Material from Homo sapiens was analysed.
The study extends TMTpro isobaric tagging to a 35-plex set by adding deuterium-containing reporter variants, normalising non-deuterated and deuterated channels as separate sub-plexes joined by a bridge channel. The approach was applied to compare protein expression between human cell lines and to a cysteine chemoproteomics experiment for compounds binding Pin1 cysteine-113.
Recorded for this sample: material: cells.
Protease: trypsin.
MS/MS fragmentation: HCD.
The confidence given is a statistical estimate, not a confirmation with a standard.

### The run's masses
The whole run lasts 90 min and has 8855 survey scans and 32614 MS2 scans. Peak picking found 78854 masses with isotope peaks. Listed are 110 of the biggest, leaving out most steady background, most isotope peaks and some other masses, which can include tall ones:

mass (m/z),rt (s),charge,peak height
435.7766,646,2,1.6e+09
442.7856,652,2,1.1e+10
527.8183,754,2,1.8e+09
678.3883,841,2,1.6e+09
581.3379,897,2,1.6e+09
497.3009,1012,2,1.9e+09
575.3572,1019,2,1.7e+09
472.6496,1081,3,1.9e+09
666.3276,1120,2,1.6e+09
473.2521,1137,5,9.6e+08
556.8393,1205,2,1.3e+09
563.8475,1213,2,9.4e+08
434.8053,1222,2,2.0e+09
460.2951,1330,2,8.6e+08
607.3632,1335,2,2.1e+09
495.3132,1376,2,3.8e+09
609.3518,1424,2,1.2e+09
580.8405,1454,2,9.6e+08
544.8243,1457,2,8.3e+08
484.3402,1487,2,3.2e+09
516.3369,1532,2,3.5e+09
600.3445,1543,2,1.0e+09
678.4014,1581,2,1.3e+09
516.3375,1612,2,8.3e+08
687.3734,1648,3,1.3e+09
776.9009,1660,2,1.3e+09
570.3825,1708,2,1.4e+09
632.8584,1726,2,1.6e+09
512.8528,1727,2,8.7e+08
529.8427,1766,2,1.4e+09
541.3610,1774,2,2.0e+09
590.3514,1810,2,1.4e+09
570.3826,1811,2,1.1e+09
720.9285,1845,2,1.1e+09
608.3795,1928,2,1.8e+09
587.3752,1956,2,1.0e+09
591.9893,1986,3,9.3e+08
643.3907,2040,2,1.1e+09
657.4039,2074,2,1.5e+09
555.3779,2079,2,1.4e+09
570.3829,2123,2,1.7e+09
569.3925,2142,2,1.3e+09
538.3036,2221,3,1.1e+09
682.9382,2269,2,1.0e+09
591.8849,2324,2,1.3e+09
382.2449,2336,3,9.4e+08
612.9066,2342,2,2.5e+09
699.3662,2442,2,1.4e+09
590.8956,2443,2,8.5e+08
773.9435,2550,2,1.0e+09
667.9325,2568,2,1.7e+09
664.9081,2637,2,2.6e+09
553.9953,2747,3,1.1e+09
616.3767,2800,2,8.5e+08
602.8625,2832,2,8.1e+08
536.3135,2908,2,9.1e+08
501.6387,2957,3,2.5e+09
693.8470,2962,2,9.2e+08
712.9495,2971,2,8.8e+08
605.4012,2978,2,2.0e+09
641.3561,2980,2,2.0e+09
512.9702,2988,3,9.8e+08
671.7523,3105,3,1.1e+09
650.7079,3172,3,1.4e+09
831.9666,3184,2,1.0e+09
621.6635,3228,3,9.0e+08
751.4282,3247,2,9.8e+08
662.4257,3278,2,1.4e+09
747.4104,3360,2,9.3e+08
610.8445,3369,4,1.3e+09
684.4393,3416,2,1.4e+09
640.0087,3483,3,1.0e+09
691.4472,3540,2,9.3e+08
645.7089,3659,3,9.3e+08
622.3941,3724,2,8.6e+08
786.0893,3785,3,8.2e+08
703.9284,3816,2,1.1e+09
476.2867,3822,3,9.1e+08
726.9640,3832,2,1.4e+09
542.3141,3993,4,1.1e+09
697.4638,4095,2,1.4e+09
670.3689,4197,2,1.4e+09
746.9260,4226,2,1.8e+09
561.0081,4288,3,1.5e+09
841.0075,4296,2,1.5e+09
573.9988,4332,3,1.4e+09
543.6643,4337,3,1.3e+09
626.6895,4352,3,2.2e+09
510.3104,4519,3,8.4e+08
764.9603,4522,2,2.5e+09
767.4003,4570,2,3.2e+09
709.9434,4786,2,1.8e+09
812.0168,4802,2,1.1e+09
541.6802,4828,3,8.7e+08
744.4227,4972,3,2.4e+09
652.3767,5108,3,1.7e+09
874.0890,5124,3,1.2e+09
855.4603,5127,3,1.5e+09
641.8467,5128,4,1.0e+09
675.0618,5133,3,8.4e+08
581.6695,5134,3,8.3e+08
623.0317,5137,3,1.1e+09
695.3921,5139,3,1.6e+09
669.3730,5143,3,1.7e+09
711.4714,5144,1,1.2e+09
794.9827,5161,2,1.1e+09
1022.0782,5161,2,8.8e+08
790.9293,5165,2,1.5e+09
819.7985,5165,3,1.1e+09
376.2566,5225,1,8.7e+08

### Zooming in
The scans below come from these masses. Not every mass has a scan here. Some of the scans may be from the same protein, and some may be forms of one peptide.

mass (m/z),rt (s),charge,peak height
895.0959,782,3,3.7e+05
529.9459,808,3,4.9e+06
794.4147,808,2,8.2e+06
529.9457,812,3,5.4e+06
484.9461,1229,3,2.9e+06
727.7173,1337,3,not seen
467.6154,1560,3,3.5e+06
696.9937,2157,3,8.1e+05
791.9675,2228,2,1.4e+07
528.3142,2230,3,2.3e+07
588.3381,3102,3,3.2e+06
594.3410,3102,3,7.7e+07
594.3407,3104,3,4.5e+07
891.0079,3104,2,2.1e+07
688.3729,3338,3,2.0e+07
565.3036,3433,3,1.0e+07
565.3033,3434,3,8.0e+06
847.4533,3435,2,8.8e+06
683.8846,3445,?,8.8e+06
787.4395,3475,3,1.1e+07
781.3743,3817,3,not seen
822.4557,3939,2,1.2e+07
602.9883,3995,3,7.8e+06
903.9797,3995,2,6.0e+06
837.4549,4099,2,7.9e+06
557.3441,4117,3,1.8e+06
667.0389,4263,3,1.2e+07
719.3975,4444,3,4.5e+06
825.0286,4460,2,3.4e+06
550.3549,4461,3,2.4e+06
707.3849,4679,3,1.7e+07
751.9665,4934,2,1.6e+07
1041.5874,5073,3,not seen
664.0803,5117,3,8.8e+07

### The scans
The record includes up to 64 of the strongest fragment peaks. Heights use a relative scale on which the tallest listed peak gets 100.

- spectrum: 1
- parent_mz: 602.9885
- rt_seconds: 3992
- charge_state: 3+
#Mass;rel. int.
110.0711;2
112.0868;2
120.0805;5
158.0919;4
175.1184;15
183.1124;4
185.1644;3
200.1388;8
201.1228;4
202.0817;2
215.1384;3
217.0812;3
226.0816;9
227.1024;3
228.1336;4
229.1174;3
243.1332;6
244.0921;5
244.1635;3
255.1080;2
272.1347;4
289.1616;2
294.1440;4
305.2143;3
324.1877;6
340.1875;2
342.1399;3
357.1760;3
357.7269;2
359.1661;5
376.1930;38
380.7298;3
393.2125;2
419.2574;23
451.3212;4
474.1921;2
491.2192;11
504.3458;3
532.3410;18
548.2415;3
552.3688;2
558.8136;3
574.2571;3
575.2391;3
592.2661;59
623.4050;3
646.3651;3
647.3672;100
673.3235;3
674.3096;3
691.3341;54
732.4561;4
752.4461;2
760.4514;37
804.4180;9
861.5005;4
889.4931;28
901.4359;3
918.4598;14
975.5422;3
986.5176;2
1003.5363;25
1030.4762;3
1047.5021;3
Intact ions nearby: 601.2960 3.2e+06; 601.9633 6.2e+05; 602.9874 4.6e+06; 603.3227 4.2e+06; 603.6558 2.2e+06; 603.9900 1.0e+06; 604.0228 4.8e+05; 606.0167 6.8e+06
Annotation: 112.0868 -> immonium R-NH3; 158.0919 -> y1-NH3; 175.1184 -> y1; 183.1124 -> VT-H2O internal; 200.1388 -> NL-CO internal; 201.1228 -> VT internal; 202.0817 -> SN internal; 215.1384 -> LE-CO internal; 217.0812 -> TD internal; 226.0816 -> EN-H2O internal; 228.1336 -> NL internal; 229.1174 -> LD internal; 243.1332 -> LE internal; 244.0921 -> EN internal; 272.1347 -> y2-NH3; 289.1616 -> y2; 305.2143 -> cleaved tag; 357.1760 -> LEN internal; 359.1661 -> y3-NH3; 376.1930 -> y3; 419.2574 -> b1; 474.1921 -> y4-NH3; 491.2192 -> y4; 504.3458 -> a2; 532.3410 -> b2; 574.2571 -> y5-H2O; 575.2391 -> y5-NH3; 592.2661 -> y5; 647.3672 -> b3; 673.3235 -> y6-H2O; 674.3096 -> y6-NH3; 691.3341 -> y6; 732.4561 -> a4; 760.4514 -> b4; 804.4180 -> y7; 861.5005 -> a5; 889.4931 -> b5; 901.4359 -> y8-NH3; 918.4598 -> y8; 975.5422 -> a6; 986.5176 -> b6-NH3; 1003.5363 -> b6; 1030.4762 -> y9-NH3; 1047.5021 -> y9
Call: [+304.2071]-NLDLENLVTDSNR
Est. probability: 99%
Runners-up: n/a
Protein: Coatomer subunit gamma-1 (COPG1, Q9Y678)

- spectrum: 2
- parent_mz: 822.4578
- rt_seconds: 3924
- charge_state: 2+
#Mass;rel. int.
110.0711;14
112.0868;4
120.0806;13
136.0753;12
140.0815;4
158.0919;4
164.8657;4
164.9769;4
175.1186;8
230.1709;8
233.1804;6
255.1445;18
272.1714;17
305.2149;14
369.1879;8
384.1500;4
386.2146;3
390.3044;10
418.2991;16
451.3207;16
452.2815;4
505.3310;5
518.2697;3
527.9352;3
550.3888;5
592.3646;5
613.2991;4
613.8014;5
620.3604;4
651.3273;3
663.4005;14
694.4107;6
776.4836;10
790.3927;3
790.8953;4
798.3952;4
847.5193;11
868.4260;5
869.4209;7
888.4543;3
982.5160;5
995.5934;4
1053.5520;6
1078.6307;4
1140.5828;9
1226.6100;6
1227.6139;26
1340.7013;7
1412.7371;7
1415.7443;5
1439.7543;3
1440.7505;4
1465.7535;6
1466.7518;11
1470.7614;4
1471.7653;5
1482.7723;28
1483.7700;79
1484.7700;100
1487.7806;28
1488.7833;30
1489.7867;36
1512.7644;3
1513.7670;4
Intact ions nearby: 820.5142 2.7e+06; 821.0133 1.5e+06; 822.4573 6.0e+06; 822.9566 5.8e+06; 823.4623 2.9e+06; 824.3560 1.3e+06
Annotation: 112.0868 -> immonium R-NH3; 120.0806 -> immonium F; 136.0753 -> immonium Y; 158.0919 -> y1-NH3; 175.1186 -> y1; 255.1445 -> y2-NH3; 272.1714 -> y2; 305.2149 -> cleaved tag; 369.1879 -> y3-NH3; 386.2146 -> y3; 390.3044 -> a1; 418.2991 -> b1; 505.3310 -> b2; 518.2697 -> y9-NH3++; 592.3646 -> b3; 663.4005 -> b4; 776.4836 -> b5; 847.5193 -> b6; 868.4260 -> y7; 1226.6100 -> y11
Call: [+304.2071]-LSSAIAFTYNPR
Est. probability: 99%
Runners-up: n/a
Protein: Lipopolysaccharide-responsive and beige-like anchor protein (LRBA, P50851)

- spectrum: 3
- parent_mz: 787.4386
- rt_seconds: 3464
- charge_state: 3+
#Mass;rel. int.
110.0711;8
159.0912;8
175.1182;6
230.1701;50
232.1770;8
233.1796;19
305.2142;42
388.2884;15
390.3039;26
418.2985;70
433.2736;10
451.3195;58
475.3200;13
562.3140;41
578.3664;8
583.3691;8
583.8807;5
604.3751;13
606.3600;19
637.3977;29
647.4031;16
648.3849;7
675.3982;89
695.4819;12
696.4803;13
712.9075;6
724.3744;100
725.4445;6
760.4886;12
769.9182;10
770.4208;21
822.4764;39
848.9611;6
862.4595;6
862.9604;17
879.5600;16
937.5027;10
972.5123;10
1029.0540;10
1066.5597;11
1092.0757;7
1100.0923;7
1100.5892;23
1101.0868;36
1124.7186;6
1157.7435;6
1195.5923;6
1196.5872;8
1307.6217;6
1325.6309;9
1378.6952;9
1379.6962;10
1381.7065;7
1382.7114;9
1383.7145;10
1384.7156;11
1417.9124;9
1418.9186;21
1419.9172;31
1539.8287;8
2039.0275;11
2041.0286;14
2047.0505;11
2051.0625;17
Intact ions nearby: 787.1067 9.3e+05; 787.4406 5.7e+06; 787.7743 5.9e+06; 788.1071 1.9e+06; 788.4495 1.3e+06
Annotation: 159.0912 -> immonium W; 305.2142 -> cleaved tag; 390.3039 -> a1; 418.2985 -> b1; 451.3195 -> y1; 583.3691 -> b4++; 604.3751 -> b2; 637.3977 -> y2; 769.9182 -> b7++; 822.4764 -> y4; 862.4595 -> b9++; 937.5027 -> y5; 1066.5597 -> y6; 1195.5923 -> y7; 1196.5872 -> y7 isotope
Call: [+304.2071]-LWK[+304.2071]EEEDGQWK[+304.2071]
Est. probability: 99%
Runners-up: n/a
Protein: Protein SEC13 homolog (SEC13, P55735)

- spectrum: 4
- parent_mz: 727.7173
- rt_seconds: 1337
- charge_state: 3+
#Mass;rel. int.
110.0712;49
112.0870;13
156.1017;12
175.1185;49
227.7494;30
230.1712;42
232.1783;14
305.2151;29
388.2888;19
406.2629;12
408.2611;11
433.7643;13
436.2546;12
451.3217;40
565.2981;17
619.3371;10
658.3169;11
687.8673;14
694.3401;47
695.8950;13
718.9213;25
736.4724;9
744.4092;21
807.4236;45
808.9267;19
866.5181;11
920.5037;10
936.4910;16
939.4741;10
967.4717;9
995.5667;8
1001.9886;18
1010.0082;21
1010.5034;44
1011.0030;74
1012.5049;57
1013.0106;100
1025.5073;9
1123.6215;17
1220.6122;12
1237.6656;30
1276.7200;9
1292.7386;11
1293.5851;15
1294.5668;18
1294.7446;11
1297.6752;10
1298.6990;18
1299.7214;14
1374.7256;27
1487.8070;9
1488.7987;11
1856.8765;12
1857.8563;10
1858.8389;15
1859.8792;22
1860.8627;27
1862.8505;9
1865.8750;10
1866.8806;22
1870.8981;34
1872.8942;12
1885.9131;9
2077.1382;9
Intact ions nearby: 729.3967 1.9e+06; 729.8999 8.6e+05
Annotation: 110.0712 -> immonium H; 112.0870 -> immonium R-NH3; 175.1185 -> y1; 305.2151 -> cleaved tag; 408.2611 -> a1; 433.7643 -> y4++; 436.2546 -> b1; 565.2981 -> b2; 619.3371 -> y7++; 658.3169 -> b8++; 687.8673 -> y8++; 694.3401 -> b3; 744.4092 -> y9++; 807.4236 -> b4; 808.9267 -> y10++; 866.5181 -> y4; 995.5667 -> y5; 1123.6215 -> y6; 1237.6656 -> y7; 1374.7256 -> y8; 1487.8070 -> y9; 1488.7987 -> y9 isotope
Call: [+304.2071]-MEELHNQEMQK[+304.2071]R
Est. probability: 99%
Runners-up: n/a
Protein: Splicing factor, proline- and glutamine-rich (SFPQ, P23246)

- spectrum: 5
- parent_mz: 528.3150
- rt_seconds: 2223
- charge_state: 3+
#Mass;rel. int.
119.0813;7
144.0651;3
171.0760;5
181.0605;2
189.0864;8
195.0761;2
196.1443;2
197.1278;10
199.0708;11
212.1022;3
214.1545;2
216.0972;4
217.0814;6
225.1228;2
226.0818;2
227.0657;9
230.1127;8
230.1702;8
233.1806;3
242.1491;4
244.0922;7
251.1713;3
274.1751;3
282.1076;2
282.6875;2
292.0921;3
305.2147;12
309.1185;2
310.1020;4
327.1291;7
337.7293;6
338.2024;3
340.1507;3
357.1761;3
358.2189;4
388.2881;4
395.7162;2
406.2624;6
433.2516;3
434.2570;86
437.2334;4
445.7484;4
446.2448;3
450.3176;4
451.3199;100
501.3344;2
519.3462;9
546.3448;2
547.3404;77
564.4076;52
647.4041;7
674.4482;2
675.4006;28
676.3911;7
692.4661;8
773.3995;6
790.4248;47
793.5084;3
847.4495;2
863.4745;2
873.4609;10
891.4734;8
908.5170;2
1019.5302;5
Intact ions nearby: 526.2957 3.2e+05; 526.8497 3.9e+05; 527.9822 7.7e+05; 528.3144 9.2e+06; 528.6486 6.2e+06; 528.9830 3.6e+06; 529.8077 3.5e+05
Annotation: 189.0864 -> DT-CO internal; 199.0708 -> DT-H2O internal; 212.1022 -> TQ-H2O internal; 214.1545 -> LQ-CO internal; 216.0972 -> QD-CO internal; 217.0814 -> DT internal; 230.1127 -> TQ internal; 242.1491 -> LQ internal; 244.0922 -> QD internal; 305.2147 -> cleaved tag; 357.1761 -> LQD internal; 406.2624 -> a1; 434.2570 -> b1; 451.3199 -> y1; 519.3462 -> a2; 547.3404 -> b2; 564.4076 -> y2; 647.4041 -> a3; 674.4482 -> y3-H2O; 675.4006 -> b3; 692.4661 -> y3; 773.3995 -> b4-NH3; 790.4248 -> b4; 793.5084 -> y4; 863.4745 -> a5; 873.4609 -> b5-H2O; 891.4734 -> b5; 1019.5302 -> b6
Call: [+304.2071]-ELQDTQLK[+304.2071]
Est. probability: 99%
Runners-up: n/a
Protein: Huntingtin-interacting protein 1 (HIP1, O00291)

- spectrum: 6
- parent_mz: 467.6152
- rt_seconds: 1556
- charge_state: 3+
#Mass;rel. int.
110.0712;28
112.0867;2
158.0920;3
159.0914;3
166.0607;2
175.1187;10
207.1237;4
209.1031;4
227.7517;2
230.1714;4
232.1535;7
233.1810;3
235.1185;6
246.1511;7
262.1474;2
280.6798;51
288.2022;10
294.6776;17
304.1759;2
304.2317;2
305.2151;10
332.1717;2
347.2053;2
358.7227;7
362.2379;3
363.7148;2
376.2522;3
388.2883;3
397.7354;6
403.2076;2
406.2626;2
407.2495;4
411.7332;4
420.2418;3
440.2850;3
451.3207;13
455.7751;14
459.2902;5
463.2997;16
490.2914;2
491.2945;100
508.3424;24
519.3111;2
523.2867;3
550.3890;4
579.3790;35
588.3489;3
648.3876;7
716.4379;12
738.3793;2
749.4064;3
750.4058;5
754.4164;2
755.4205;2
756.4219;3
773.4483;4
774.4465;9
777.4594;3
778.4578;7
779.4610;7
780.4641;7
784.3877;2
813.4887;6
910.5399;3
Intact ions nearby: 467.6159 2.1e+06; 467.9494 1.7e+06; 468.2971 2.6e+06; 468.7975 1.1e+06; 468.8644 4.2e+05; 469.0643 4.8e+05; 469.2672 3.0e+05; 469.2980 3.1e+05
Annotation: 110.0712 -> immonium H; 159.0914 -> immonium W; 207.1237 -> PH-CO internal; 209.1031 -> HA internal; 235.1185 -> PH internal; 305.2151 -> cleaved tag; 332.1717 -> PPH internal; 358.7227 -> y4++; 403.2076 -> PPHA internal; 407.2495 -> y5++; 411.7332 -> b4++; 451.3207 -> y1; 455.7751 -> y6++; 463.2997 -> a1; 491.2945 -> b1; 508.3424 -> y2; 579.3790 -> y3; 588.3489 -> b2; 716.4379 -> y4; 813.4887 -> y5; 910.5399 -> y6
Call: [+304.2071]-WPPHAGK[+304.2071]
Est. probability: 99%
Runners-up: n/a
Protein: Lipopolysaccharide-responsive and beige-like anchor protein (LRBA, P50851)

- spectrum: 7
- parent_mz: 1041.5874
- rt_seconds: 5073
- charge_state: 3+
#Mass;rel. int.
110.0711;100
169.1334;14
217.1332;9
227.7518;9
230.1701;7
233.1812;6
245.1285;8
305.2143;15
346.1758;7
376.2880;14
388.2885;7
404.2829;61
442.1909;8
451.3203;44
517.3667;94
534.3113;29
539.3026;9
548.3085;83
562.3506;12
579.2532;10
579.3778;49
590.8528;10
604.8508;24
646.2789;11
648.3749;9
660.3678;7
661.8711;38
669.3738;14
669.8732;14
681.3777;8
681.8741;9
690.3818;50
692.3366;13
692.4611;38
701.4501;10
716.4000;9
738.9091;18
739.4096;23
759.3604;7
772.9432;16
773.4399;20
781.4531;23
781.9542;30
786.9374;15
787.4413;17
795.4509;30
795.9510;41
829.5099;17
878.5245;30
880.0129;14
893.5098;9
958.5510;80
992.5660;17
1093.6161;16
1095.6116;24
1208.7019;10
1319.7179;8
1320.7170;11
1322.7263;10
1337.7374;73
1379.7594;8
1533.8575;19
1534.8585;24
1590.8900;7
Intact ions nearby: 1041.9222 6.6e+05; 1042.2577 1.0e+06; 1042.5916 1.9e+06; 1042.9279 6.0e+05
Annotation: 110.0711 -> immonium H; 217.1332 -> PF-CO internal; 245.1285 -> PF internal; 305.2143 -> cleaved tag; 346.1758 -> PFT internal; 376.2880 -> a1; 404.2829 -> b1; 442.1909 -> PSQE internal; 451.3203 -> y1; 517.3667 -> b2; 539.3026 -> b7-H2O++; 548.3085 -> b7++; 562.3506 -> y2-NH3; 579.2532 -> PSQEH internal; 579.3778 -> y2; 604.8508 -> b8++; 646.2789 -> PFTNGE internal; 660.3678 -> y9-H2O++; 661.8711 -> b9++; 669.3738 -> y9++; 669.8732 -> y9++ isotope; 681.3777 -> b10-H2O++; 681.8741 -> b10-NH3++; 690.3818 -> b10++; 692.3366 -> PSQEHL internal; 692.4611 -> y3; 701.4501 -> b4; 738.9091 -> b11++; 739.4096 -> b11++ isotope; 786.9374 -> b12-NH3++; 787.4413 -> b12-NH3++ isotope; 795.4509 -> b12++; 795.9510 -> b12++ isotope; 829.5099 -> b5; 878.5245 -> y5; 893.5098 -> b14++; 958.5510 -> b6; 992.5660 -> y6; 1093.6161 -> y7; 1095.6116 -> b7; 1208.7019 -> b8; 1319.7179 -> y9-H2O; 1320.7170 -> y9-NH3; 1322.7263 -> b9; 1337.7374 -> y9; 1379.7594 -> b10; 1533.8575 -> y11; 1534.8585 -> y11 isotope
Call: [+304.2071]-VIPSQEHLNGPLPVPFTNGEIQK[+304.2071]
Est. probability: 99%
Runners-up: n/a
Protein: Na(+)/H(+) exchange regulatory cofactor NHE-RF1 (NHERF1, O14745)

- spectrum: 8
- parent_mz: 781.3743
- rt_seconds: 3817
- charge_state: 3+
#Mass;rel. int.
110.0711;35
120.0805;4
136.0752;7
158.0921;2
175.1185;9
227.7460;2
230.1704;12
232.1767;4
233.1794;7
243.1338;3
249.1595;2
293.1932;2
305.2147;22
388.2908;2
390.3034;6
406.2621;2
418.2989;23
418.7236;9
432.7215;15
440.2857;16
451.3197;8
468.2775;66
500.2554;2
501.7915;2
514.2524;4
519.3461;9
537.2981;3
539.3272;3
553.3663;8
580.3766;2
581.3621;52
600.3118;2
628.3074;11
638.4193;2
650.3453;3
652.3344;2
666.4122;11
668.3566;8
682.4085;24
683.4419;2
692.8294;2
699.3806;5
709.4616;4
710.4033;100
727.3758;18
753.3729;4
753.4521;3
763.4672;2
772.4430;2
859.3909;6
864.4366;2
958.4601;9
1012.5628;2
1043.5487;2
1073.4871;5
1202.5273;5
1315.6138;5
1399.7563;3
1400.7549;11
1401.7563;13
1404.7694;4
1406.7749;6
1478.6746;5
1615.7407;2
Annotation: 110.0711 -> immonium H; 120.0805 -> immonium F; 136.0752 -> immonium Y; 158.0921 -> y1-NH3; 175.1185 -> y1; 305.2147 -> cleaved tag; 432.7215 -> b4++; 440.2857 -> a1; 468.2775 -> b1; 514.2524 -> b5++; 600.3118 -> a2; 628.3074 -> b2; 692.8294 -> b8++; 699.3806 -> a3; 727.3758 -> b3; 859.3909 -> y7; 864.4366 -> b4; 958.4601 -> y8; 1073.4871 -> y9; 1202.5273 -> y10; 1315.6138 -> y11; 1478.6746 -> y12; 1615.7407 -> y13
Call: [+304.2071]-YC[+57.0215]VHYLEDVGSFEYTR
Est. probability: 99%
Runners-up: n/a
Protein: Geranylgeranyl pyrophosphate synthase (GGPS1, O95749)

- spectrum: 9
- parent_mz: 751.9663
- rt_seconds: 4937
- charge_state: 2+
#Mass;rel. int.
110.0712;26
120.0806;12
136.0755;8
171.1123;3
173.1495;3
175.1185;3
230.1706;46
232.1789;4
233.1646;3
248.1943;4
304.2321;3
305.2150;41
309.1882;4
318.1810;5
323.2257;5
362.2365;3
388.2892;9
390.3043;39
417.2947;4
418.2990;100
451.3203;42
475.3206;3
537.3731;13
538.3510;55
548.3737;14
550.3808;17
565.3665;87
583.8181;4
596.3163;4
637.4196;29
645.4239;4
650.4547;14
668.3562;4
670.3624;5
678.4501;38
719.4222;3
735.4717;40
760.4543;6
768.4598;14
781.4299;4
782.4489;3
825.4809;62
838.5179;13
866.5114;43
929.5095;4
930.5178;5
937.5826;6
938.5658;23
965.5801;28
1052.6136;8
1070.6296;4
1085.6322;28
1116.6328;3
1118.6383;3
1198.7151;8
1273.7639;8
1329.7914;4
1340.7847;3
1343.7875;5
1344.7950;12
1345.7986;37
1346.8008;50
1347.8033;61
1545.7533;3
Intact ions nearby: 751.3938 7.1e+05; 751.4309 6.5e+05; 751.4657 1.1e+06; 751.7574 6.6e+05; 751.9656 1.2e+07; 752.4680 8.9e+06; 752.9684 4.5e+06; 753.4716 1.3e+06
Annotation: 120.0806 -> immonium F; 171.1123 -> IG internal; 305.2150 -> cleaved tag; 318.1810 -> FIG internal; 390.3043 -> a1; 418.2990 -> b1; 451.3203 -> y1; 537.3731 -> a2; 538.3510 -> y2; 565.3665 -> b2; 637.4196 -> y3; 650.4547 -> a3; 678.4501 -> b3; 735.4717 -> b4; 768.4598 -> y4; 825.4809 -> y5; 838.5179 -> a5; 866.5114 -> b5; 937.5826 -> a6; 938.5658 -> y6; 965.5801 -> b6; 1052.6136 -> b7; 1085.6322 -> y7
Call: [+304.2071]-LFIGMVSK[+304.2071]
Est. probability: 99%
Runners-up: n/a
Protein: CUGBP Elav-like family member 2 (CELF2, O95319)

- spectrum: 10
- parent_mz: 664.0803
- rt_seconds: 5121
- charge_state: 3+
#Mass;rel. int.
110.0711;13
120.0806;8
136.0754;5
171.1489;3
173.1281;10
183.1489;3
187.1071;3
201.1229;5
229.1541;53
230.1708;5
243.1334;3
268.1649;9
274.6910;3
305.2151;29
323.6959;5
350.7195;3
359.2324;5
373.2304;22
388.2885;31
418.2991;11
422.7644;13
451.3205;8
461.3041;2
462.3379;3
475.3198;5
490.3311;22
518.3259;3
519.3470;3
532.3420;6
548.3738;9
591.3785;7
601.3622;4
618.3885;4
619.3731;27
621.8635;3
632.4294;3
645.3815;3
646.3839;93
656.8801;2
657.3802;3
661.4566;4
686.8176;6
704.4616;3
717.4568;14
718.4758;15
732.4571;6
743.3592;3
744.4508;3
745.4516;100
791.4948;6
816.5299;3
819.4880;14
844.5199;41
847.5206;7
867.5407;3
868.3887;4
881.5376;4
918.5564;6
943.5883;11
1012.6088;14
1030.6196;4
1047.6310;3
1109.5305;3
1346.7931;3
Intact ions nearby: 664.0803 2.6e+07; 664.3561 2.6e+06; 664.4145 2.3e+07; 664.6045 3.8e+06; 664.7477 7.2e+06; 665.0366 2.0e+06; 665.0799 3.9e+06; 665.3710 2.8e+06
Annotation: 173.1281 -> SL-CO internal; 187.1071 -> VS internal; 201.1229 -> SL internal; 229.1541 -> y2; 243.1334 -> LE internal; 305.2151 -> cleaved tag; 418.2991 -> b1; 462.3379 -> GK[+304.2071]-CO internal; 475.3198 -> b2; 490.3311 -> GK[+304.2071] internal; 532.3420 -> b3; 601.3622 -> EGK[+304.2071]-H2O internal; 618.3885 -> a4; 619.3731 -> EGK[+304.2071] internal; 646.3839 -> b4; 661.4566 -> y3; 717.4568 -> a5; 718.4758 -> y4; 732.4571 -> LEGK[+304.2071] internal; 745.4516 -> b5; 816.5299 -> a6; 844.5199 -> b6; 847.5206 -> y5; 881.5376 -> b12++; 943.5883 -> b7; 1012.6088 -> b8-H2O; 1030.6196 -> b8; 1047.6310 -> y7
Call: [+304.2071]-LGGNVVVSLEGK[+304.2071]PL
Est. probability: 99%
Runners-up: n/a
Protein: Cofilin-2 (CFL2, Q9Y281)

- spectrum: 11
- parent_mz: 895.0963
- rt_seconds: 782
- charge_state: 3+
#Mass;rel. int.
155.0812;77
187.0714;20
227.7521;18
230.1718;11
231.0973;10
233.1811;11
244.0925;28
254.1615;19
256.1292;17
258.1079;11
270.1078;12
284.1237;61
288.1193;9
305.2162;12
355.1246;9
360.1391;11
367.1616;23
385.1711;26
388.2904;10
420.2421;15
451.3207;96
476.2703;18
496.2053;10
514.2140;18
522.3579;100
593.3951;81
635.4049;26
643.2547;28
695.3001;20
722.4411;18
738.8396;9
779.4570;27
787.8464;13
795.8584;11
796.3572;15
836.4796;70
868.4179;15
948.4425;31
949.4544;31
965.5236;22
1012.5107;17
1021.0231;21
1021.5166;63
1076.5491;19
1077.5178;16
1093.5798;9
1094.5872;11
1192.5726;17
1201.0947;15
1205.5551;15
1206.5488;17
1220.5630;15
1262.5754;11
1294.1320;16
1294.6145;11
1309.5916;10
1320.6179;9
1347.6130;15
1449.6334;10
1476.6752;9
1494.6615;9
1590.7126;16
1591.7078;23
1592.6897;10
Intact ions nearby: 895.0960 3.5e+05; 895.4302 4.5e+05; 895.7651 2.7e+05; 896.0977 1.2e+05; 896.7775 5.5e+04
Annotation: 155.0812 -> b2; 187.0714 -> GE internal; 231.0973 -> ET internal; 244.0925 -> QD internal; 254.1615 -> PR internal; 256.1292 -> a3; 258.1079 -> EQ internal; 270.1078 -> GET-H2O internal; 284.1237 -> b3; 288.1193 -> GET internal; 305.2162 -> cleaved tag; 360.1391 -> ETE internal; 367.1616 -> b4-H2O; 385.1711 -> b4; 451.3207 -> y1; 496.2053 -> b5-H2O; 514.2140 -> b5; 522.3579 -> y2; 593.3951 -> y3; 643.2547 -> b6; 695.3001 -> PPEQQD internal; 722.4411 -> y4; 779.4570 -> y5; 795.8584 -> b14++; 796.3572 -> b14++ isotope; 836.4796 -> y6; 965.5236 -> y7; 1012.5107 -> y16-NH3++; 1021.0231 -> y16++; 1076.5491 -> y8-NH3; 1093.5798 -> y8; 1094.5872 -> y8 isotope; 1347.6130 -> b12; 1590.7126 -> b14; 1591.7078 -> b14 isotope
Call: PGETEEPRPPEQQDQEGGEAAK[+304.2071]
Est. probability: 99%
Runners-up: n/a
Protein: E3 ubiquitin-protein ligase ZFP91 (ZFP91, Q96JP5)

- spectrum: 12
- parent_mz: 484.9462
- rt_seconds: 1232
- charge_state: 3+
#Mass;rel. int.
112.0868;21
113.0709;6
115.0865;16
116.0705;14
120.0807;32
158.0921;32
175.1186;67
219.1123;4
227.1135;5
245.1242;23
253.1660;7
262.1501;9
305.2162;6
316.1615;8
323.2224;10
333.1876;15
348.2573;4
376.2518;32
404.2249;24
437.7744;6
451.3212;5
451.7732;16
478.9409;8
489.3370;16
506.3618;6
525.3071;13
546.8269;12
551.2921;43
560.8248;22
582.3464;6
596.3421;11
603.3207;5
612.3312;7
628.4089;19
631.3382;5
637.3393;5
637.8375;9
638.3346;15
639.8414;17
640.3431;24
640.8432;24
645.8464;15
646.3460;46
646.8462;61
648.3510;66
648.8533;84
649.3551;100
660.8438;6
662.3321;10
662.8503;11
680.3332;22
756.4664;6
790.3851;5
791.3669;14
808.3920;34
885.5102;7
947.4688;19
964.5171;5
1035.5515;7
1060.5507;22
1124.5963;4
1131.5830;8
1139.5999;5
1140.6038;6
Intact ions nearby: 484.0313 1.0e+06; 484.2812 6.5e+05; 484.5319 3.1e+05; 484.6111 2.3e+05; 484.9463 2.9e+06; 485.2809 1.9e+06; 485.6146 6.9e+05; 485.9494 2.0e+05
Annotation: 112.0868 -> immonium R-NH3; 120.0807 -> immonium F; 158.0921 -> y1-NH3; 175.1186 -> y1; 219.1123 -> FA internal; 245.1242 -> y2-NH3; 262.1501 -> y2; 305.2162 -> cleaved tag; 316.1615 -> y3-NH3; 323.2224 -> b3++; 333.1876 -> y3; 348.2573 -> a1; 376.2518 -> b1; 404.2249 -> y4; 451.7732 -> b5++; 478.9409 -> precursor-H2O+++; 489.3370 -> b2; 525.3071 -> b6++; 551.2921 -> y5; 560.8248 -> b7++; 596.3421 -> b8++; 628.4089 -> b3-NH3; 631.3382 -> b9-NH3++; 662.3321 -> y6-H2O; 680.3332 -> y6; 756.4664 -> b4-NH3; 790.3851 -> y7-H2O; 791.3669 -> y7-NH3; 808.3920 -> y7; 885.5102 -> b5-NH3; 947.4688 -> y8-NH3; 1060.5507 -> y9-NH3
Call: [+304.2071]-ALRQEFAASR
Est. probability: 99%
Runners-up: n/a
Protein: Isoform 3 of Coronin-7 (CORO7, P57737-3) (or a close relative)

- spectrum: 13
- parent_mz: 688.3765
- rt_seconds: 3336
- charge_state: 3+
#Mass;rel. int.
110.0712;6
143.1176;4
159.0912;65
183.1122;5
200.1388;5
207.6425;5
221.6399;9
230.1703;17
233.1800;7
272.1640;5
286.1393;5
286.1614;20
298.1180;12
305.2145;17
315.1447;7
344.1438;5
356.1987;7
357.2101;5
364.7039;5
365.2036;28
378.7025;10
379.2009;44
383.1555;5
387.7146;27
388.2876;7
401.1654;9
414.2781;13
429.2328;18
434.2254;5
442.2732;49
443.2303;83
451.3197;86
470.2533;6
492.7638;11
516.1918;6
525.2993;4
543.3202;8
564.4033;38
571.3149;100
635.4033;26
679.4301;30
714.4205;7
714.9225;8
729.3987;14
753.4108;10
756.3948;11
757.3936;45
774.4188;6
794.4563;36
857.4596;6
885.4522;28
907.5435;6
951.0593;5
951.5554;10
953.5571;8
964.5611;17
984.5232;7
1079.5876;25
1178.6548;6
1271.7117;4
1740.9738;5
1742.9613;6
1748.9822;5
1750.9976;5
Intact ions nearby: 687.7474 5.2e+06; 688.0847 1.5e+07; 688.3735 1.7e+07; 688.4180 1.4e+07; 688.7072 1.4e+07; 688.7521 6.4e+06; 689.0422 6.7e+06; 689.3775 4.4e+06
Annotation: 110.0712 -> immonium H; 159.0912 -> immonium W; 221.6399 -> b1++; 286.1393 -> N[+0.9840]GL internal; 286.1614 -> b2++; 305.2145 -> cleaved tag; 315.1447 -> WQ internal; 344.1438 -> LDD internal; 379.2009 -> b3++; 401.1654 -> N[+0.9840]GLD internal; 414.2781 -> a1; 434.2254 -> b4-H2O++; 442.2732 -> b1; 443.2303 -> b4++; 451.3197 -> y1; 492.7638 -> b5++; 543.3202 -> a2; 564.4033 -> y2; 571.3149 -> b2; 679.4301 -> y3; 729.3987 -> a3; 757.3936 -> b3; 794.4563 -> y4; 857.4596 -> a4; 885.4522 -> b4; 907.5435 -> y5; 964.5611 -> y6; 984.5232 -> b5; 1079.5876 -> y7; 1178.6548 -> y8
Call: [+304.2071]-HEWQVN[+0.9840]GLDDIK[+304.2071]
Est. probability: 99%
Runners-up: n/a
Protein: Cofilin-2 (CFL2, Q9Y281)

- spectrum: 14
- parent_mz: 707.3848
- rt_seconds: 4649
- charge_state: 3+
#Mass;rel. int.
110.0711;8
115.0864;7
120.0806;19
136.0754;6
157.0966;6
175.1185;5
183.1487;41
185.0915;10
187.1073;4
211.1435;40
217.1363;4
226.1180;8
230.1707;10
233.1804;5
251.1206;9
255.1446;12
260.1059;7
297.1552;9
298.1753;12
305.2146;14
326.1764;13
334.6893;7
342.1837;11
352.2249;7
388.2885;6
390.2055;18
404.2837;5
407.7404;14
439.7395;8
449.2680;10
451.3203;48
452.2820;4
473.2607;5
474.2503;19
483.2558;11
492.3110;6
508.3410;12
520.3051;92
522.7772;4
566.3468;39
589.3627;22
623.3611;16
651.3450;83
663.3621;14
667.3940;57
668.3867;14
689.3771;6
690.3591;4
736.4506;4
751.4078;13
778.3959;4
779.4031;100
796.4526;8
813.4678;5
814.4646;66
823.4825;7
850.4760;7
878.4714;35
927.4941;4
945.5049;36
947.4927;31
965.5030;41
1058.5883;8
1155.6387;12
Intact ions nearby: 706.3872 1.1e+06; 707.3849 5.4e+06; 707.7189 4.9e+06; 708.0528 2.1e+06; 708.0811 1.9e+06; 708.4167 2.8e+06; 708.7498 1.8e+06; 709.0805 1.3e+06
Annotation: 120.0806 -> immonium F; 157.0966 -> SP-CO internal; 183.1487 -> PL-CO internal; 185.0915 -> SP internal; 187.1073 -> VS internal; 211.1435 -> PL internal; 260.1059 -> MQ internal; 298.1753 -> SPL internal; 305.2146 -> cleaved tag; 342.1837 -> PLM internal; 449.2680 -> b2; 451.3203 -> y1; 473.2607 -> y5++; 492.3110 -> a3; 520.3051 -> b3; 566.3468 -> y2; 651.3450 -> b4; 667.3940 -> y3; 751.4078 -> a5; 779.4031 -> b5; 796.4526 -> y4-H2O; 814.4646 -> y4; 850.4760 -> a6; 878.4714 -> b6; 927.4941 -> y5-H2O; 945.5049 -> y5; 947.4927 -> b7-H2O; 965.5030 -> b7; 1058.5883 -> y6; 1155.6387 -> y7
Call: [+304.2071]-GSAMQVSPLMFTDK[+304.2071]
Est. probability: 99%
Runners-up: n/a
Protein: Lipopolysaccharide-responsive and beige-like anchor protein (LRBA, P50851)

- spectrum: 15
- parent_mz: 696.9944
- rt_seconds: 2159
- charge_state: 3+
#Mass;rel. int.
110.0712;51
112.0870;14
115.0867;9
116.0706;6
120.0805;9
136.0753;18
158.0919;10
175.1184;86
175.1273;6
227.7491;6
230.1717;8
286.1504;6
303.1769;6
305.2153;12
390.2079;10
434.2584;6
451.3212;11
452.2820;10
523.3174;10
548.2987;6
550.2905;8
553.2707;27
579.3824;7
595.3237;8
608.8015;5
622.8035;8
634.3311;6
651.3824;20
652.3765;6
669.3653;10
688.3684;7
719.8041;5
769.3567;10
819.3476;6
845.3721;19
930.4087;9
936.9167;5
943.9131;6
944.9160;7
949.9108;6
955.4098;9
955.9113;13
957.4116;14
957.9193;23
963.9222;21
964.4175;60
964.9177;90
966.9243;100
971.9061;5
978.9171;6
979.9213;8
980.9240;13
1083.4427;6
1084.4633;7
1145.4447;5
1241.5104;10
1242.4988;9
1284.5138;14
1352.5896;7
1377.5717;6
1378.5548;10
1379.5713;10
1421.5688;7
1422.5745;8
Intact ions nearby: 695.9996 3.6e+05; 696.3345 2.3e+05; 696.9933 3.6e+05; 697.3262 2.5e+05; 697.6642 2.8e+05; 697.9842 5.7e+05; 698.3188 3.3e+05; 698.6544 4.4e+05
Annotation: 110.0712 -> immonium H; 112.0870 -> immonium R-NH3; 120.0805 -> immonium F; 136.0753 -> immonium Y; 158.0919 -> y1-NH3; 175.1184 -> y1; 286.1504 -> y2-NH3; 303.1769 -> y2; 305.2153 -> cleaved tag; 390.2079 -> y3; 452.2820 -> b1; 523.3174 -> b2; 553.2707 -> y4; 622.8035 -> b8++; 651.3824 -> b3; 719.8041 -> y11++; 819.3476 -> y13++; 845.3721 -> y6; 957.9193 -> b13++; 1284.5138 -> y10-NH3; 1421.5688 -> y11-NH3; 1422.5745 -> y11-NH3 isotope
Call: [+304.2071]-FAQHGTFEYEYSQR with a sodium ion in place of a proton (+21.982 Da) (unlocalised)
Est. probability: 90%
Runners-up: n/a
Protein: Splicing factor, proline- and glutamine-rich (SFPQ, P23246)

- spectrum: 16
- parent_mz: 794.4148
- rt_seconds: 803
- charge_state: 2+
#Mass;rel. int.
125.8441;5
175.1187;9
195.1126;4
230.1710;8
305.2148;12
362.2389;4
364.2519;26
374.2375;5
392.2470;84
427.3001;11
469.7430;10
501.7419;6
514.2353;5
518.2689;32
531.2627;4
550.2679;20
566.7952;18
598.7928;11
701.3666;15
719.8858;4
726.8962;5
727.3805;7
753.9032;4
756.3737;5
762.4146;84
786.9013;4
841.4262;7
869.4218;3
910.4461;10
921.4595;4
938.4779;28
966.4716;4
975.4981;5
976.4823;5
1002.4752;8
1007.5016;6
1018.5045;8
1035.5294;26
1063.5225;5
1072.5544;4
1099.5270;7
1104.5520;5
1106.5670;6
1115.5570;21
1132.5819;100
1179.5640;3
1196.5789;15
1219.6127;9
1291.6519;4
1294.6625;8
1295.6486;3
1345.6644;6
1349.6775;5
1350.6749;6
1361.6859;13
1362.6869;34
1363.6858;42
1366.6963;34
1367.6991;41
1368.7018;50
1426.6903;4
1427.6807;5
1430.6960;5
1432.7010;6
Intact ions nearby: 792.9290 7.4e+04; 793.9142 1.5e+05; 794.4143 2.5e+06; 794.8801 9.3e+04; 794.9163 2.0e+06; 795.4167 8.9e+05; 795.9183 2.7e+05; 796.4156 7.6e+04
Annotation: 175.1187 -> y1; 305.2148 -> cleaved tag; 364.2519 -> a1; 392.2470 -> b1; 469.7430 -> y9-CH4SO++; 501.7419 -> y9++; 514.2353 -> y4-NH3; 518.2689 -> y10-CH4SO++; 531.2627 -> y4; 550.2679 -> y10++; 566.7952 -> y11-CH4SO++; 598.7928 -> y11++; 701.3666 -> y6; 762.4146 -> precursor-CH4SO++; 841.4262 -> y8-CH4SO; 938.4779 -> y9-CH4SO; 1002.4752 -> y9; 1035.5294 -> y10-CH4SO; 1099.5270 -> y10; 1132.5819 -> y11-CH4SO; 1179.5640 -> y11-NH3; 1196.5789 -> y11
Call: [+304.2071]-SPPPGM[+15.9949]GLNQNR
Est. probability: 99%
Runners-up: n/a
Protein: Splicing factor, proline- and glutamine-rich (SFPQ, P23246)

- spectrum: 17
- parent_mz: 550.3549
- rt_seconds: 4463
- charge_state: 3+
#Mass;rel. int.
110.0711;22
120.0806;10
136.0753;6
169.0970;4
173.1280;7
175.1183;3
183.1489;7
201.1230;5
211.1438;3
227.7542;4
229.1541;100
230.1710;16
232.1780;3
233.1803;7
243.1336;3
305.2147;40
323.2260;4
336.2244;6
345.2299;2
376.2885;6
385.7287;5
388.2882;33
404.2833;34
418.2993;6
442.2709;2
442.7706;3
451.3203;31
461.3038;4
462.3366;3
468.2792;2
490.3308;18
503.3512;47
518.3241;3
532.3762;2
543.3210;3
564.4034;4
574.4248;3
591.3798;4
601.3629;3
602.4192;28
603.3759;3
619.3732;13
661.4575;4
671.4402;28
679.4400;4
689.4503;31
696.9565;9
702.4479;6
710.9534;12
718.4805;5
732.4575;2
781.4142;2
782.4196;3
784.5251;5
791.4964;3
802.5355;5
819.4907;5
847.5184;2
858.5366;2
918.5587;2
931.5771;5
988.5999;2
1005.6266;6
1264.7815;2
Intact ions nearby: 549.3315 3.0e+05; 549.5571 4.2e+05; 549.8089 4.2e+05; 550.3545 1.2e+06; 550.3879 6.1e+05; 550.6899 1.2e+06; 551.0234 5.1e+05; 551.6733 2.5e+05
Compared with scan 10, the neutral mass is about 341.18 Da lighter. Recurring here: that scan's y2, y3, y4 and y5. Moved by the same mass, divided by the ion's charge: that scan's b5 to 404.2833 (b1 here), b6 to 503.3512 (b2 here), b7 to 602.4192 (b3 here), b8 to 689.4503 (b4 here), b12++ to 710.9534 (b8++ here).
Annotation: 173.1280 -> SL-CO internal; 201.1230 -> SL internal; 211.1438 -> y2-H2O; 229.1541 -> y2; 243.1336 -> LE internal; 305.2147 -> cleaved tag; 376.2885 -> a1; 404.2833 -> b1; 462.3366 -> GK[+304.2071]-CO internal; 490.3308 -> GK[+304.2071] internal; 503.3512 -> b2; 574.4248 -> a3; 601.3629 -> EGK[+304.2071]-H2O internal; 602.4192 -> b3; 619.3732 -> EGK[+304.2071] internal; 661.4575 -> y3; 671.4402 -> b4-H2O; 689.4503 -> b4; 702.4479 -> b8-NH3++; 710.9534 -> b8++; 718.4805 -> y4; 732.4575 -> LEGK[+304.2071] internal; 784.5251 -> b5-H2O; 802.5355 -> b5; 847.5184 -> y5; 931.5771 -> b6; 988.5999 -> b7
Call: [+304.2071]-VVVSLEGK[+304.2071]PL
Est. probability: 99%
Runners-up: n/a
Protein: Cofilin-2 (CFL2, Q9Y281)

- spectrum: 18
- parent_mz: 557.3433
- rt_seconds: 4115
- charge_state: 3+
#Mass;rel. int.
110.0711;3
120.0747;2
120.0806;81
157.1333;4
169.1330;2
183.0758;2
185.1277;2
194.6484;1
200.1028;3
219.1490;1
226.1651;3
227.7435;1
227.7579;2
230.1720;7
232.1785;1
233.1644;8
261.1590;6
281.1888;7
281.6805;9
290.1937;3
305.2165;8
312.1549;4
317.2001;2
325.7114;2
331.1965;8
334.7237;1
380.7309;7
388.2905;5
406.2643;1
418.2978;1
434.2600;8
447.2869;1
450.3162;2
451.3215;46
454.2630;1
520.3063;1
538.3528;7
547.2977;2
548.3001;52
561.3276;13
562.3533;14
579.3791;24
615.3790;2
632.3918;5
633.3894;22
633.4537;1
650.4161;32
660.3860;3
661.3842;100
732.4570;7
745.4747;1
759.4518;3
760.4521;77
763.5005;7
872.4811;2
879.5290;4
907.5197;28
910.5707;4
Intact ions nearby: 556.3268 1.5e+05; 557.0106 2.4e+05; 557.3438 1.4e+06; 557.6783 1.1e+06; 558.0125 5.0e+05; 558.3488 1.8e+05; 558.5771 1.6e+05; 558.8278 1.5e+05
Annotation: 120.0806 -> immonium F; 157.1333 -> LA-CO internal; 185.1277 -> LA internal; 200.1028 -> AQ internal; 226.1651 -> y1++; 233.1644 -> FL-CO internal; 261.1590 -> FL internal; 281.6805 -> y2-NH3++; 290.1937 -> y2++; 305.2165 -> cleaved tag; 317.2001 -> y3-NH3++; 325.7114 -> y3++; 406.2643 -> a1; 434.2600 -> b1; 451.3215 -> y1; 520.3063 -> a2; 548.3001 -> b2; 562.3533 -> y2-NH3; 579.3791 -> y2; 633.3894 -> a3; 650.4161 -> y3; 661.3842 -> b3; 732.4570 -> a4; 760.4521 -> b4; 763.5005 -> y4; 879.5290 -> a5; 907.5197 -> b5; 910.5707 -> y5
Call: [+304.2071]-ENLVFLAQK[+304.2071]
Est. probability: 99%
Runners-up: n/a
Protein: Signal transducer and activator of transcription 5B (STAT5B, P51692) (or a close relative)

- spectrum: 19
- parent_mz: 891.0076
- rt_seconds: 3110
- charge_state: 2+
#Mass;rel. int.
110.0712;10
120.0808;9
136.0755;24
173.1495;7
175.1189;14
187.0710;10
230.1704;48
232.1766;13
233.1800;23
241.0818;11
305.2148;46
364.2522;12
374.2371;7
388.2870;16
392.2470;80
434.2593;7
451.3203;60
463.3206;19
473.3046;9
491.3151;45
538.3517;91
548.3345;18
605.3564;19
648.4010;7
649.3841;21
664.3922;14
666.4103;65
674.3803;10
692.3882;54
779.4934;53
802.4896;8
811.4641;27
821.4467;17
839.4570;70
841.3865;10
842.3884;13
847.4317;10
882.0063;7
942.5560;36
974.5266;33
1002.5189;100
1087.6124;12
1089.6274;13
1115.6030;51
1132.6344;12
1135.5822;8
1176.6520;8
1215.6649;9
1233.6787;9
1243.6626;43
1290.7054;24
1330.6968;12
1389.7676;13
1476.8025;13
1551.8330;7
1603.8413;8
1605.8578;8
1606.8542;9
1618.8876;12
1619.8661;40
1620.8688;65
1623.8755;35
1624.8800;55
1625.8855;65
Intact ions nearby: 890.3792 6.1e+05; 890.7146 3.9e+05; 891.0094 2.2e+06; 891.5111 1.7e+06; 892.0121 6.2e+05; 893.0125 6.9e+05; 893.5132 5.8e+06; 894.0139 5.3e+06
Annotation: 120.0808 -> immonium F; 136.0755 -> immonium Y; 305.2148 -> cleaved tag; 364.2522 -> a1; 392.2470 -> b1; 451.3203 -> y1; 463.3206 -> a2; 473.3046 -> b2-H2O; 491.3151 -> b2; 538.3517 -> y2; 548.3345 -> b3; 605.3564 -> b4; 648.4010 -> y3-H2O; 649.3841 -> y3-NH3; 664.3922 -> a5; 666.4103 -> y3; 674.3803 -> b5-H2O; 692.3882 -> b5; 779.4934 -> y4; 811.4641 -> a6; 821.4467 -> b6-H2O; 839.4570 -> b6; 882.0063 -> precursor-H2O++; 942.5560 -> y5; 974.5266 -> a7; 1002.5189 -> b7; 1087.6124 -> a8; 1089.6274 -> y6; 1115.6030 -> b8; 1176.6520 -> y7; 1215.6649 -> y8-H2O; 1233.6787 -> y8; 1243.6626 -> b9; 1290.7054 -> y9; 1330.6968 -> b10; 1389.7676 -> y10
Call: [+304.2071]-SVGGSFYLQSK[+304.2071]
Est. probability: 99%
Runners-up: n/a
Protein: Isoform 3 of Coronin-7 (CORO7, P57737-3) (or a close relative)

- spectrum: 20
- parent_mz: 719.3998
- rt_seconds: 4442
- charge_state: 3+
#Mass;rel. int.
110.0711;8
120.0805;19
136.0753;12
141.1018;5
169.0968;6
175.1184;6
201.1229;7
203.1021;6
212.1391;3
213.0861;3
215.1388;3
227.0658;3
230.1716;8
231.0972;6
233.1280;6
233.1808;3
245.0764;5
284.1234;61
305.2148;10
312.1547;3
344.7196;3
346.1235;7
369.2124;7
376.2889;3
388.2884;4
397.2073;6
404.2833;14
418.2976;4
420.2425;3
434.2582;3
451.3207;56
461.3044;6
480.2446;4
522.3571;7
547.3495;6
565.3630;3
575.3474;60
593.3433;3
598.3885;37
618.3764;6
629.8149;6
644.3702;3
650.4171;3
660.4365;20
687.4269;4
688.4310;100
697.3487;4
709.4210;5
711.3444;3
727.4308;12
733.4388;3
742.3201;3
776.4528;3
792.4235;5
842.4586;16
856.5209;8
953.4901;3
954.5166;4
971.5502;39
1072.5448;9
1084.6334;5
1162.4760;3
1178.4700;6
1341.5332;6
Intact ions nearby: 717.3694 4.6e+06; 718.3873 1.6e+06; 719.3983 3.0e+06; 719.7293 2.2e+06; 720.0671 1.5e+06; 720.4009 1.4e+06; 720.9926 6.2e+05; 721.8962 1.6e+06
Annotation: 120.0805 -> immonium F; 141.1018 -> PA-CO internal; 169.0968 -> PA internal; 203.1021 -> TE-CO internal; 213.0861 -> TE-H2O internal; 215.1388 -> IT internal; 227.0658 -> ED-H2O internal; 231.0972 -> TE internal; 245.0764 -> ED internal; 284.1234 -> PAD internal; 305.2148 -> cleaved tag; 346.1235 -> TED internal; 376.2889 -> a1; 397.2073 -> LPAD internal; 404.2833 -> b1; 451.3207 -> y1; 461.3044 -> b2; 547.3495 -> a3; 575.3474 -> b3; 598.3885 -> y2; 660.4365 -> a4; 688.4310 -> b4; 709.4210 -> y3-H2O; 727.4308 -> y3; 842.4586 -> y4; 856.5209 -> b6; 953.4901 -> y5-H2O; 954.5166 -> b7-NH3; 971.5502 -> b7; 1072.5448 -> y6; 1084.6334 -> b8
Call: [+304.2071]-VGNLPADITEDEFK[+304.2071]
Est. probability: 90%
Runners-up: n/a
Protein: Splicing factor, proline- and glutamine-rich (SFPQ, P23246)

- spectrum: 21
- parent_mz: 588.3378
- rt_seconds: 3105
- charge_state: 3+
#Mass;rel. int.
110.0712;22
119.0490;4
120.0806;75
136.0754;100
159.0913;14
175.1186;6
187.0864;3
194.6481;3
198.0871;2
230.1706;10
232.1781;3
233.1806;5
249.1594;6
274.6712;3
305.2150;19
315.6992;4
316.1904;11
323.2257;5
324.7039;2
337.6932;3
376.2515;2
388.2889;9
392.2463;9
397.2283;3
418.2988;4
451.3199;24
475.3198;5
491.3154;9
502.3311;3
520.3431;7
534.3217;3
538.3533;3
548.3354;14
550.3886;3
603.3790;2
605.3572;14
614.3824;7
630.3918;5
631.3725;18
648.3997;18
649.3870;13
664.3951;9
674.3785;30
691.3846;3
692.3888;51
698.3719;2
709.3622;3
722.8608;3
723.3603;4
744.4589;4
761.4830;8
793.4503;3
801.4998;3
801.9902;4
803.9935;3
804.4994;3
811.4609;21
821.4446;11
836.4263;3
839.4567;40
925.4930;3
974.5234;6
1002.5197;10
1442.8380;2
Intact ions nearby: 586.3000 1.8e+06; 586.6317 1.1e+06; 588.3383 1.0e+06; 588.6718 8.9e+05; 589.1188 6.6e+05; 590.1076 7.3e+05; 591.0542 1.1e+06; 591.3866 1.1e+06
Compared with scan 19, this peptide measures about 18.01 Da lighter. Recurring here: that scan's b1, b2, b3, b4, b5, b6, b7 and y1. Shifted by that mass: that scan's y2 to 520.3431, y3 to 648.3997, y4 to 761.4830.
Annotation: 120.0806 -> immonium F; 136.0754 -> immonium Y; 198.0871 -> QS[-18.0106] internal; 305.2150 -> cleaved tag; 315.6992 -> y3-H2O++; 316.1904 -> y3-NH3++; 324.7039 -> y3++; 392.2463 -> b1; 451.3199 -> y1; 491.3154 -> b2; 502.3311 -> y2-H2O; 520.3431 -> y2; 548.3354 -> b3; 605.3572 -> b4; 630.3918 -> y3-H2O; 631.3725 -> y3-NH3; 648.3997 -> y3; 664.3951 -> a5; 674.3785 -> b5-H2O; 692.3888 -> b5; 744.4589 -> y4-NH3; 761.4830 -> y4; 811.4609 -> a6; 821.4446 -> b6-H2O; 839.4567 -> b6; 974.5234 -> a7; 1002.5197 -> b7
Call: [+304.2071]-SVGGSFYLQS[-18.0106]K[+304.2071]
Est. probability: 90%
Runners-up: n/a
Protein: Isoform 3 of Coronin-7 (CORO7, P57737-3) (or a close relative)

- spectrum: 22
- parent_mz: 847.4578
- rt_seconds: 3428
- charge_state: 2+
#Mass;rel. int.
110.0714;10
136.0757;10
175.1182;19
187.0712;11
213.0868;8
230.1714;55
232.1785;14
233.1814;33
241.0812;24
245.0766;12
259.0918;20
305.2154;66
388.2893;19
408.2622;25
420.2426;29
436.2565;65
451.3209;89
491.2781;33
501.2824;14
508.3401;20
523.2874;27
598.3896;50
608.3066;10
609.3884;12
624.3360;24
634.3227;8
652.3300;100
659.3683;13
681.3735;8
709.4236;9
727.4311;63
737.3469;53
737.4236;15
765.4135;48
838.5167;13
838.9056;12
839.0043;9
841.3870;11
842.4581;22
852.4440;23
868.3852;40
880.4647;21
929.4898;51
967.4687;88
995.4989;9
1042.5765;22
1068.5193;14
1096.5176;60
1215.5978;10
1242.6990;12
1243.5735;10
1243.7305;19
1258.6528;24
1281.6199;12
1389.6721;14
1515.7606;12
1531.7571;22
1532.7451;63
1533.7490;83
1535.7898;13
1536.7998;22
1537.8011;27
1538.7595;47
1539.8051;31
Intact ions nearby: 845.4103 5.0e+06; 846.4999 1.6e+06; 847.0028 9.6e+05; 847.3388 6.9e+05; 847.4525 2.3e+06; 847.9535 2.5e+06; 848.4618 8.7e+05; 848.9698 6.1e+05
Annotation: 245.0766 -> DE internal; 305.2154 -> cleaved tag; 408.2622 -> a1; 436.2565 -> b1; 451.3209 -> y1; 523.2874 -> b2; 598.3896 -> y2; 624.3360 -> a3; 634.3227 -> b3-H2O; 652.3300 -> b3; 709.4236 -> y3-H2O; 727.4311 -> y3; 737.4236 -> a4; 765.4135 -> b4; 842.4581 -> y4; 852.4440 -> b5; 929.4898 -> y5; 967.4687 -> b6; 1042.5765 -> y6; 1068.5193 -> a7; 1096.5176 -> b7; 1215.5978 -> a8; 1243.5735 -> b8; 1258.6528 -> y8
Call: [+304.2071]-MSEISDEFK[+304.2071]
Est. probability: 90%
Runners-up: n/a
Protein: Coatomer subunit gamma-1 (COPG1, Q9Y678)

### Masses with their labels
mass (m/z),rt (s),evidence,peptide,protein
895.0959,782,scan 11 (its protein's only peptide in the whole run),PGETEEPRPPEQQDQEGGEAAK[+304.2071],ZFP91 (rests on one peptide)
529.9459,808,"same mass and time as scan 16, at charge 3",[+304.2071]-SPPPGM[+15.9949]GLNQNR,SFPQ
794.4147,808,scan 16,[+304.2071]-SPPPGM[+15.9949]GLNQNR,SFPQ
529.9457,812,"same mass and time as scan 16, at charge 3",[+304.2071]-SPPPGM[+15.9949]GLNQNR,SFPQ
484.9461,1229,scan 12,[+304.2071]-ALRQEFAASR,CORO7 (or a close relative)
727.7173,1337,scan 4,[+304.2071]-MEELHNQEMQK[+304.2071]R,SFPQ
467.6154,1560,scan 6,[+304.2071]-WPPHAGK[+304.2071],LRBA
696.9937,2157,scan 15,[+304.2071]-FAQHGTFEYEYSQR with a sodium ion in place of a proton (+21.982 Da) (unlocalised),SFPQ
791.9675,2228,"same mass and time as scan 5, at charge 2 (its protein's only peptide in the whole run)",[+304.2071]-ELQDTQLK[+304.2071],HIP1 (rests on one peptide)
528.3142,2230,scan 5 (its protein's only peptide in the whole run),[+304.2071]-ELQDTQLK[+304.2071],HIP1 (rests on one peptide)
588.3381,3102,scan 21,[+304.2071]-SVGGSFYLQS[-18.0106]K[+304.2071],CORO7 (or a close relative)
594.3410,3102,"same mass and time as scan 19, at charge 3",[+304.2071]-SVGGSFYLQSK[+304.2071],CORO7 (or a close relative)
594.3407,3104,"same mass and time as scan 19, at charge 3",[+304.2071]-SVGGSFYLQSK[+304.2071],CORO7 (or a close relative)
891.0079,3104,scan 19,[+304.2071]-SVGGSFYLQSK[+304.2071],CORO7 (or a close relative)
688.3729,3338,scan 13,[+304.2071]-HEWQVN[+0.9840]GLDDIK[+304.2071],CFL2
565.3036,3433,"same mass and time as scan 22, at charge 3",[+304.2071]-MSEISDEFK[+304.2071],COPG1
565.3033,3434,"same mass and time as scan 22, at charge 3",[+304.2071]-MSEISDEFK[+304.2071],COPG1
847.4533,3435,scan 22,[+304.2071]-MSEISDEFK[+304.2071],COPG1
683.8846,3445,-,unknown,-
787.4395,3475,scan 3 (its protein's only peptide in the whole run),[+304.2071]-LWK[+304.2071]EEEDGQWK[+304.2071],SEC13 (rests on one peptide)
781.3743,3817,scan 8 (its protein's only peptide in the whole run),[+304.2071]-YC[+57.0215]VHYLEDVGSFEYTR,GGPS1 (rests on one peptide)
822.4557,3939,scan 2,[+304.2071]-LSSAIAFTYNPR,LRBA
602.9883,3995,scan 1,[+304.2071]-NLDLENLVTDSNR,COPG1
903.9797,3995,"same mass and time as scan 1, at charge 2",[+304.2071]-NLDLENLVTDSNR,COPG1
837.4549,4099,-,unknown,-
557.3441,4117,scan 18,[+304.2071]-ENLVFLAQK[+304.2071],STAT5B (or a close relative)
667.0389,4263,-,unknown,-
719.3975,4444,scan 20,[+304.2071]-VGNLPADITEDEFK[+304.2071],SFPQ
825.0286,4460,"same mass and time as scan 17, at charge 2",[+304.2071]-VVVSLEGK[+304.2071]PL,CFL2
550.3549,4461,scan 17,[+304.2071]-VVVSLEGK[+304.2071]PL,CFL2
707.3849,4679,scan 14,[+304.2071]-GSAMQVSPLMFTDK[+304.2071],LRBA
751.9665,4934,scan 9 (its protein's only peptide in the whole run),[+304.2071]-LFIGMVSK[+304.2071],CELF2 (rests on one peptide)
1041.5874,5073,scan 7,[+304.2071]-VIPSQEHLNGPLPVPFTNGEIQK[+304.2071],NHERF1
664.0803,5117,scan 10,[+304.2071]-LGGNVVVSLEGK[+304.2071]PL,CFL2

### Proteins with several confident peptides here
- Scans 1 and 22: 2 peptides of Coatomer subunit gamma-1 (COPG1, Q9Y678). These scans cover residues 326-338 and 368-376 of its 874 residues.
- Scans 2, 6 and 14: 3 peptides of Lipopolysaccharide-responsive and beige-like anchor protein (LRBA, P50851). These scans cover residues 183-189, 413-424 and 2490-2503 of its 2863 residues.
- Scans 4, 15, 16 and 20: 4 peptides of Splicing factor, proline- and glutamine-rich (SFPQ, P23246). These scans cover residues 33-44, 301-314, 480-493 and 549-560 of its 707 residues.
- Scans 10, 13 and 17: 3 peptides of Cofilin-2 (CFL2, Q9Y281). These scans cover residues 133-144 and 153-166 of its 166 residues.
- Scans 12, 19 and 21: 2 peptides of Isoform 3 of Coronin-7 (CORO7, P57737-3). These scans cover residues 946-955 and 1010-1020 of its 1048 residues. Each could also come from a close relative.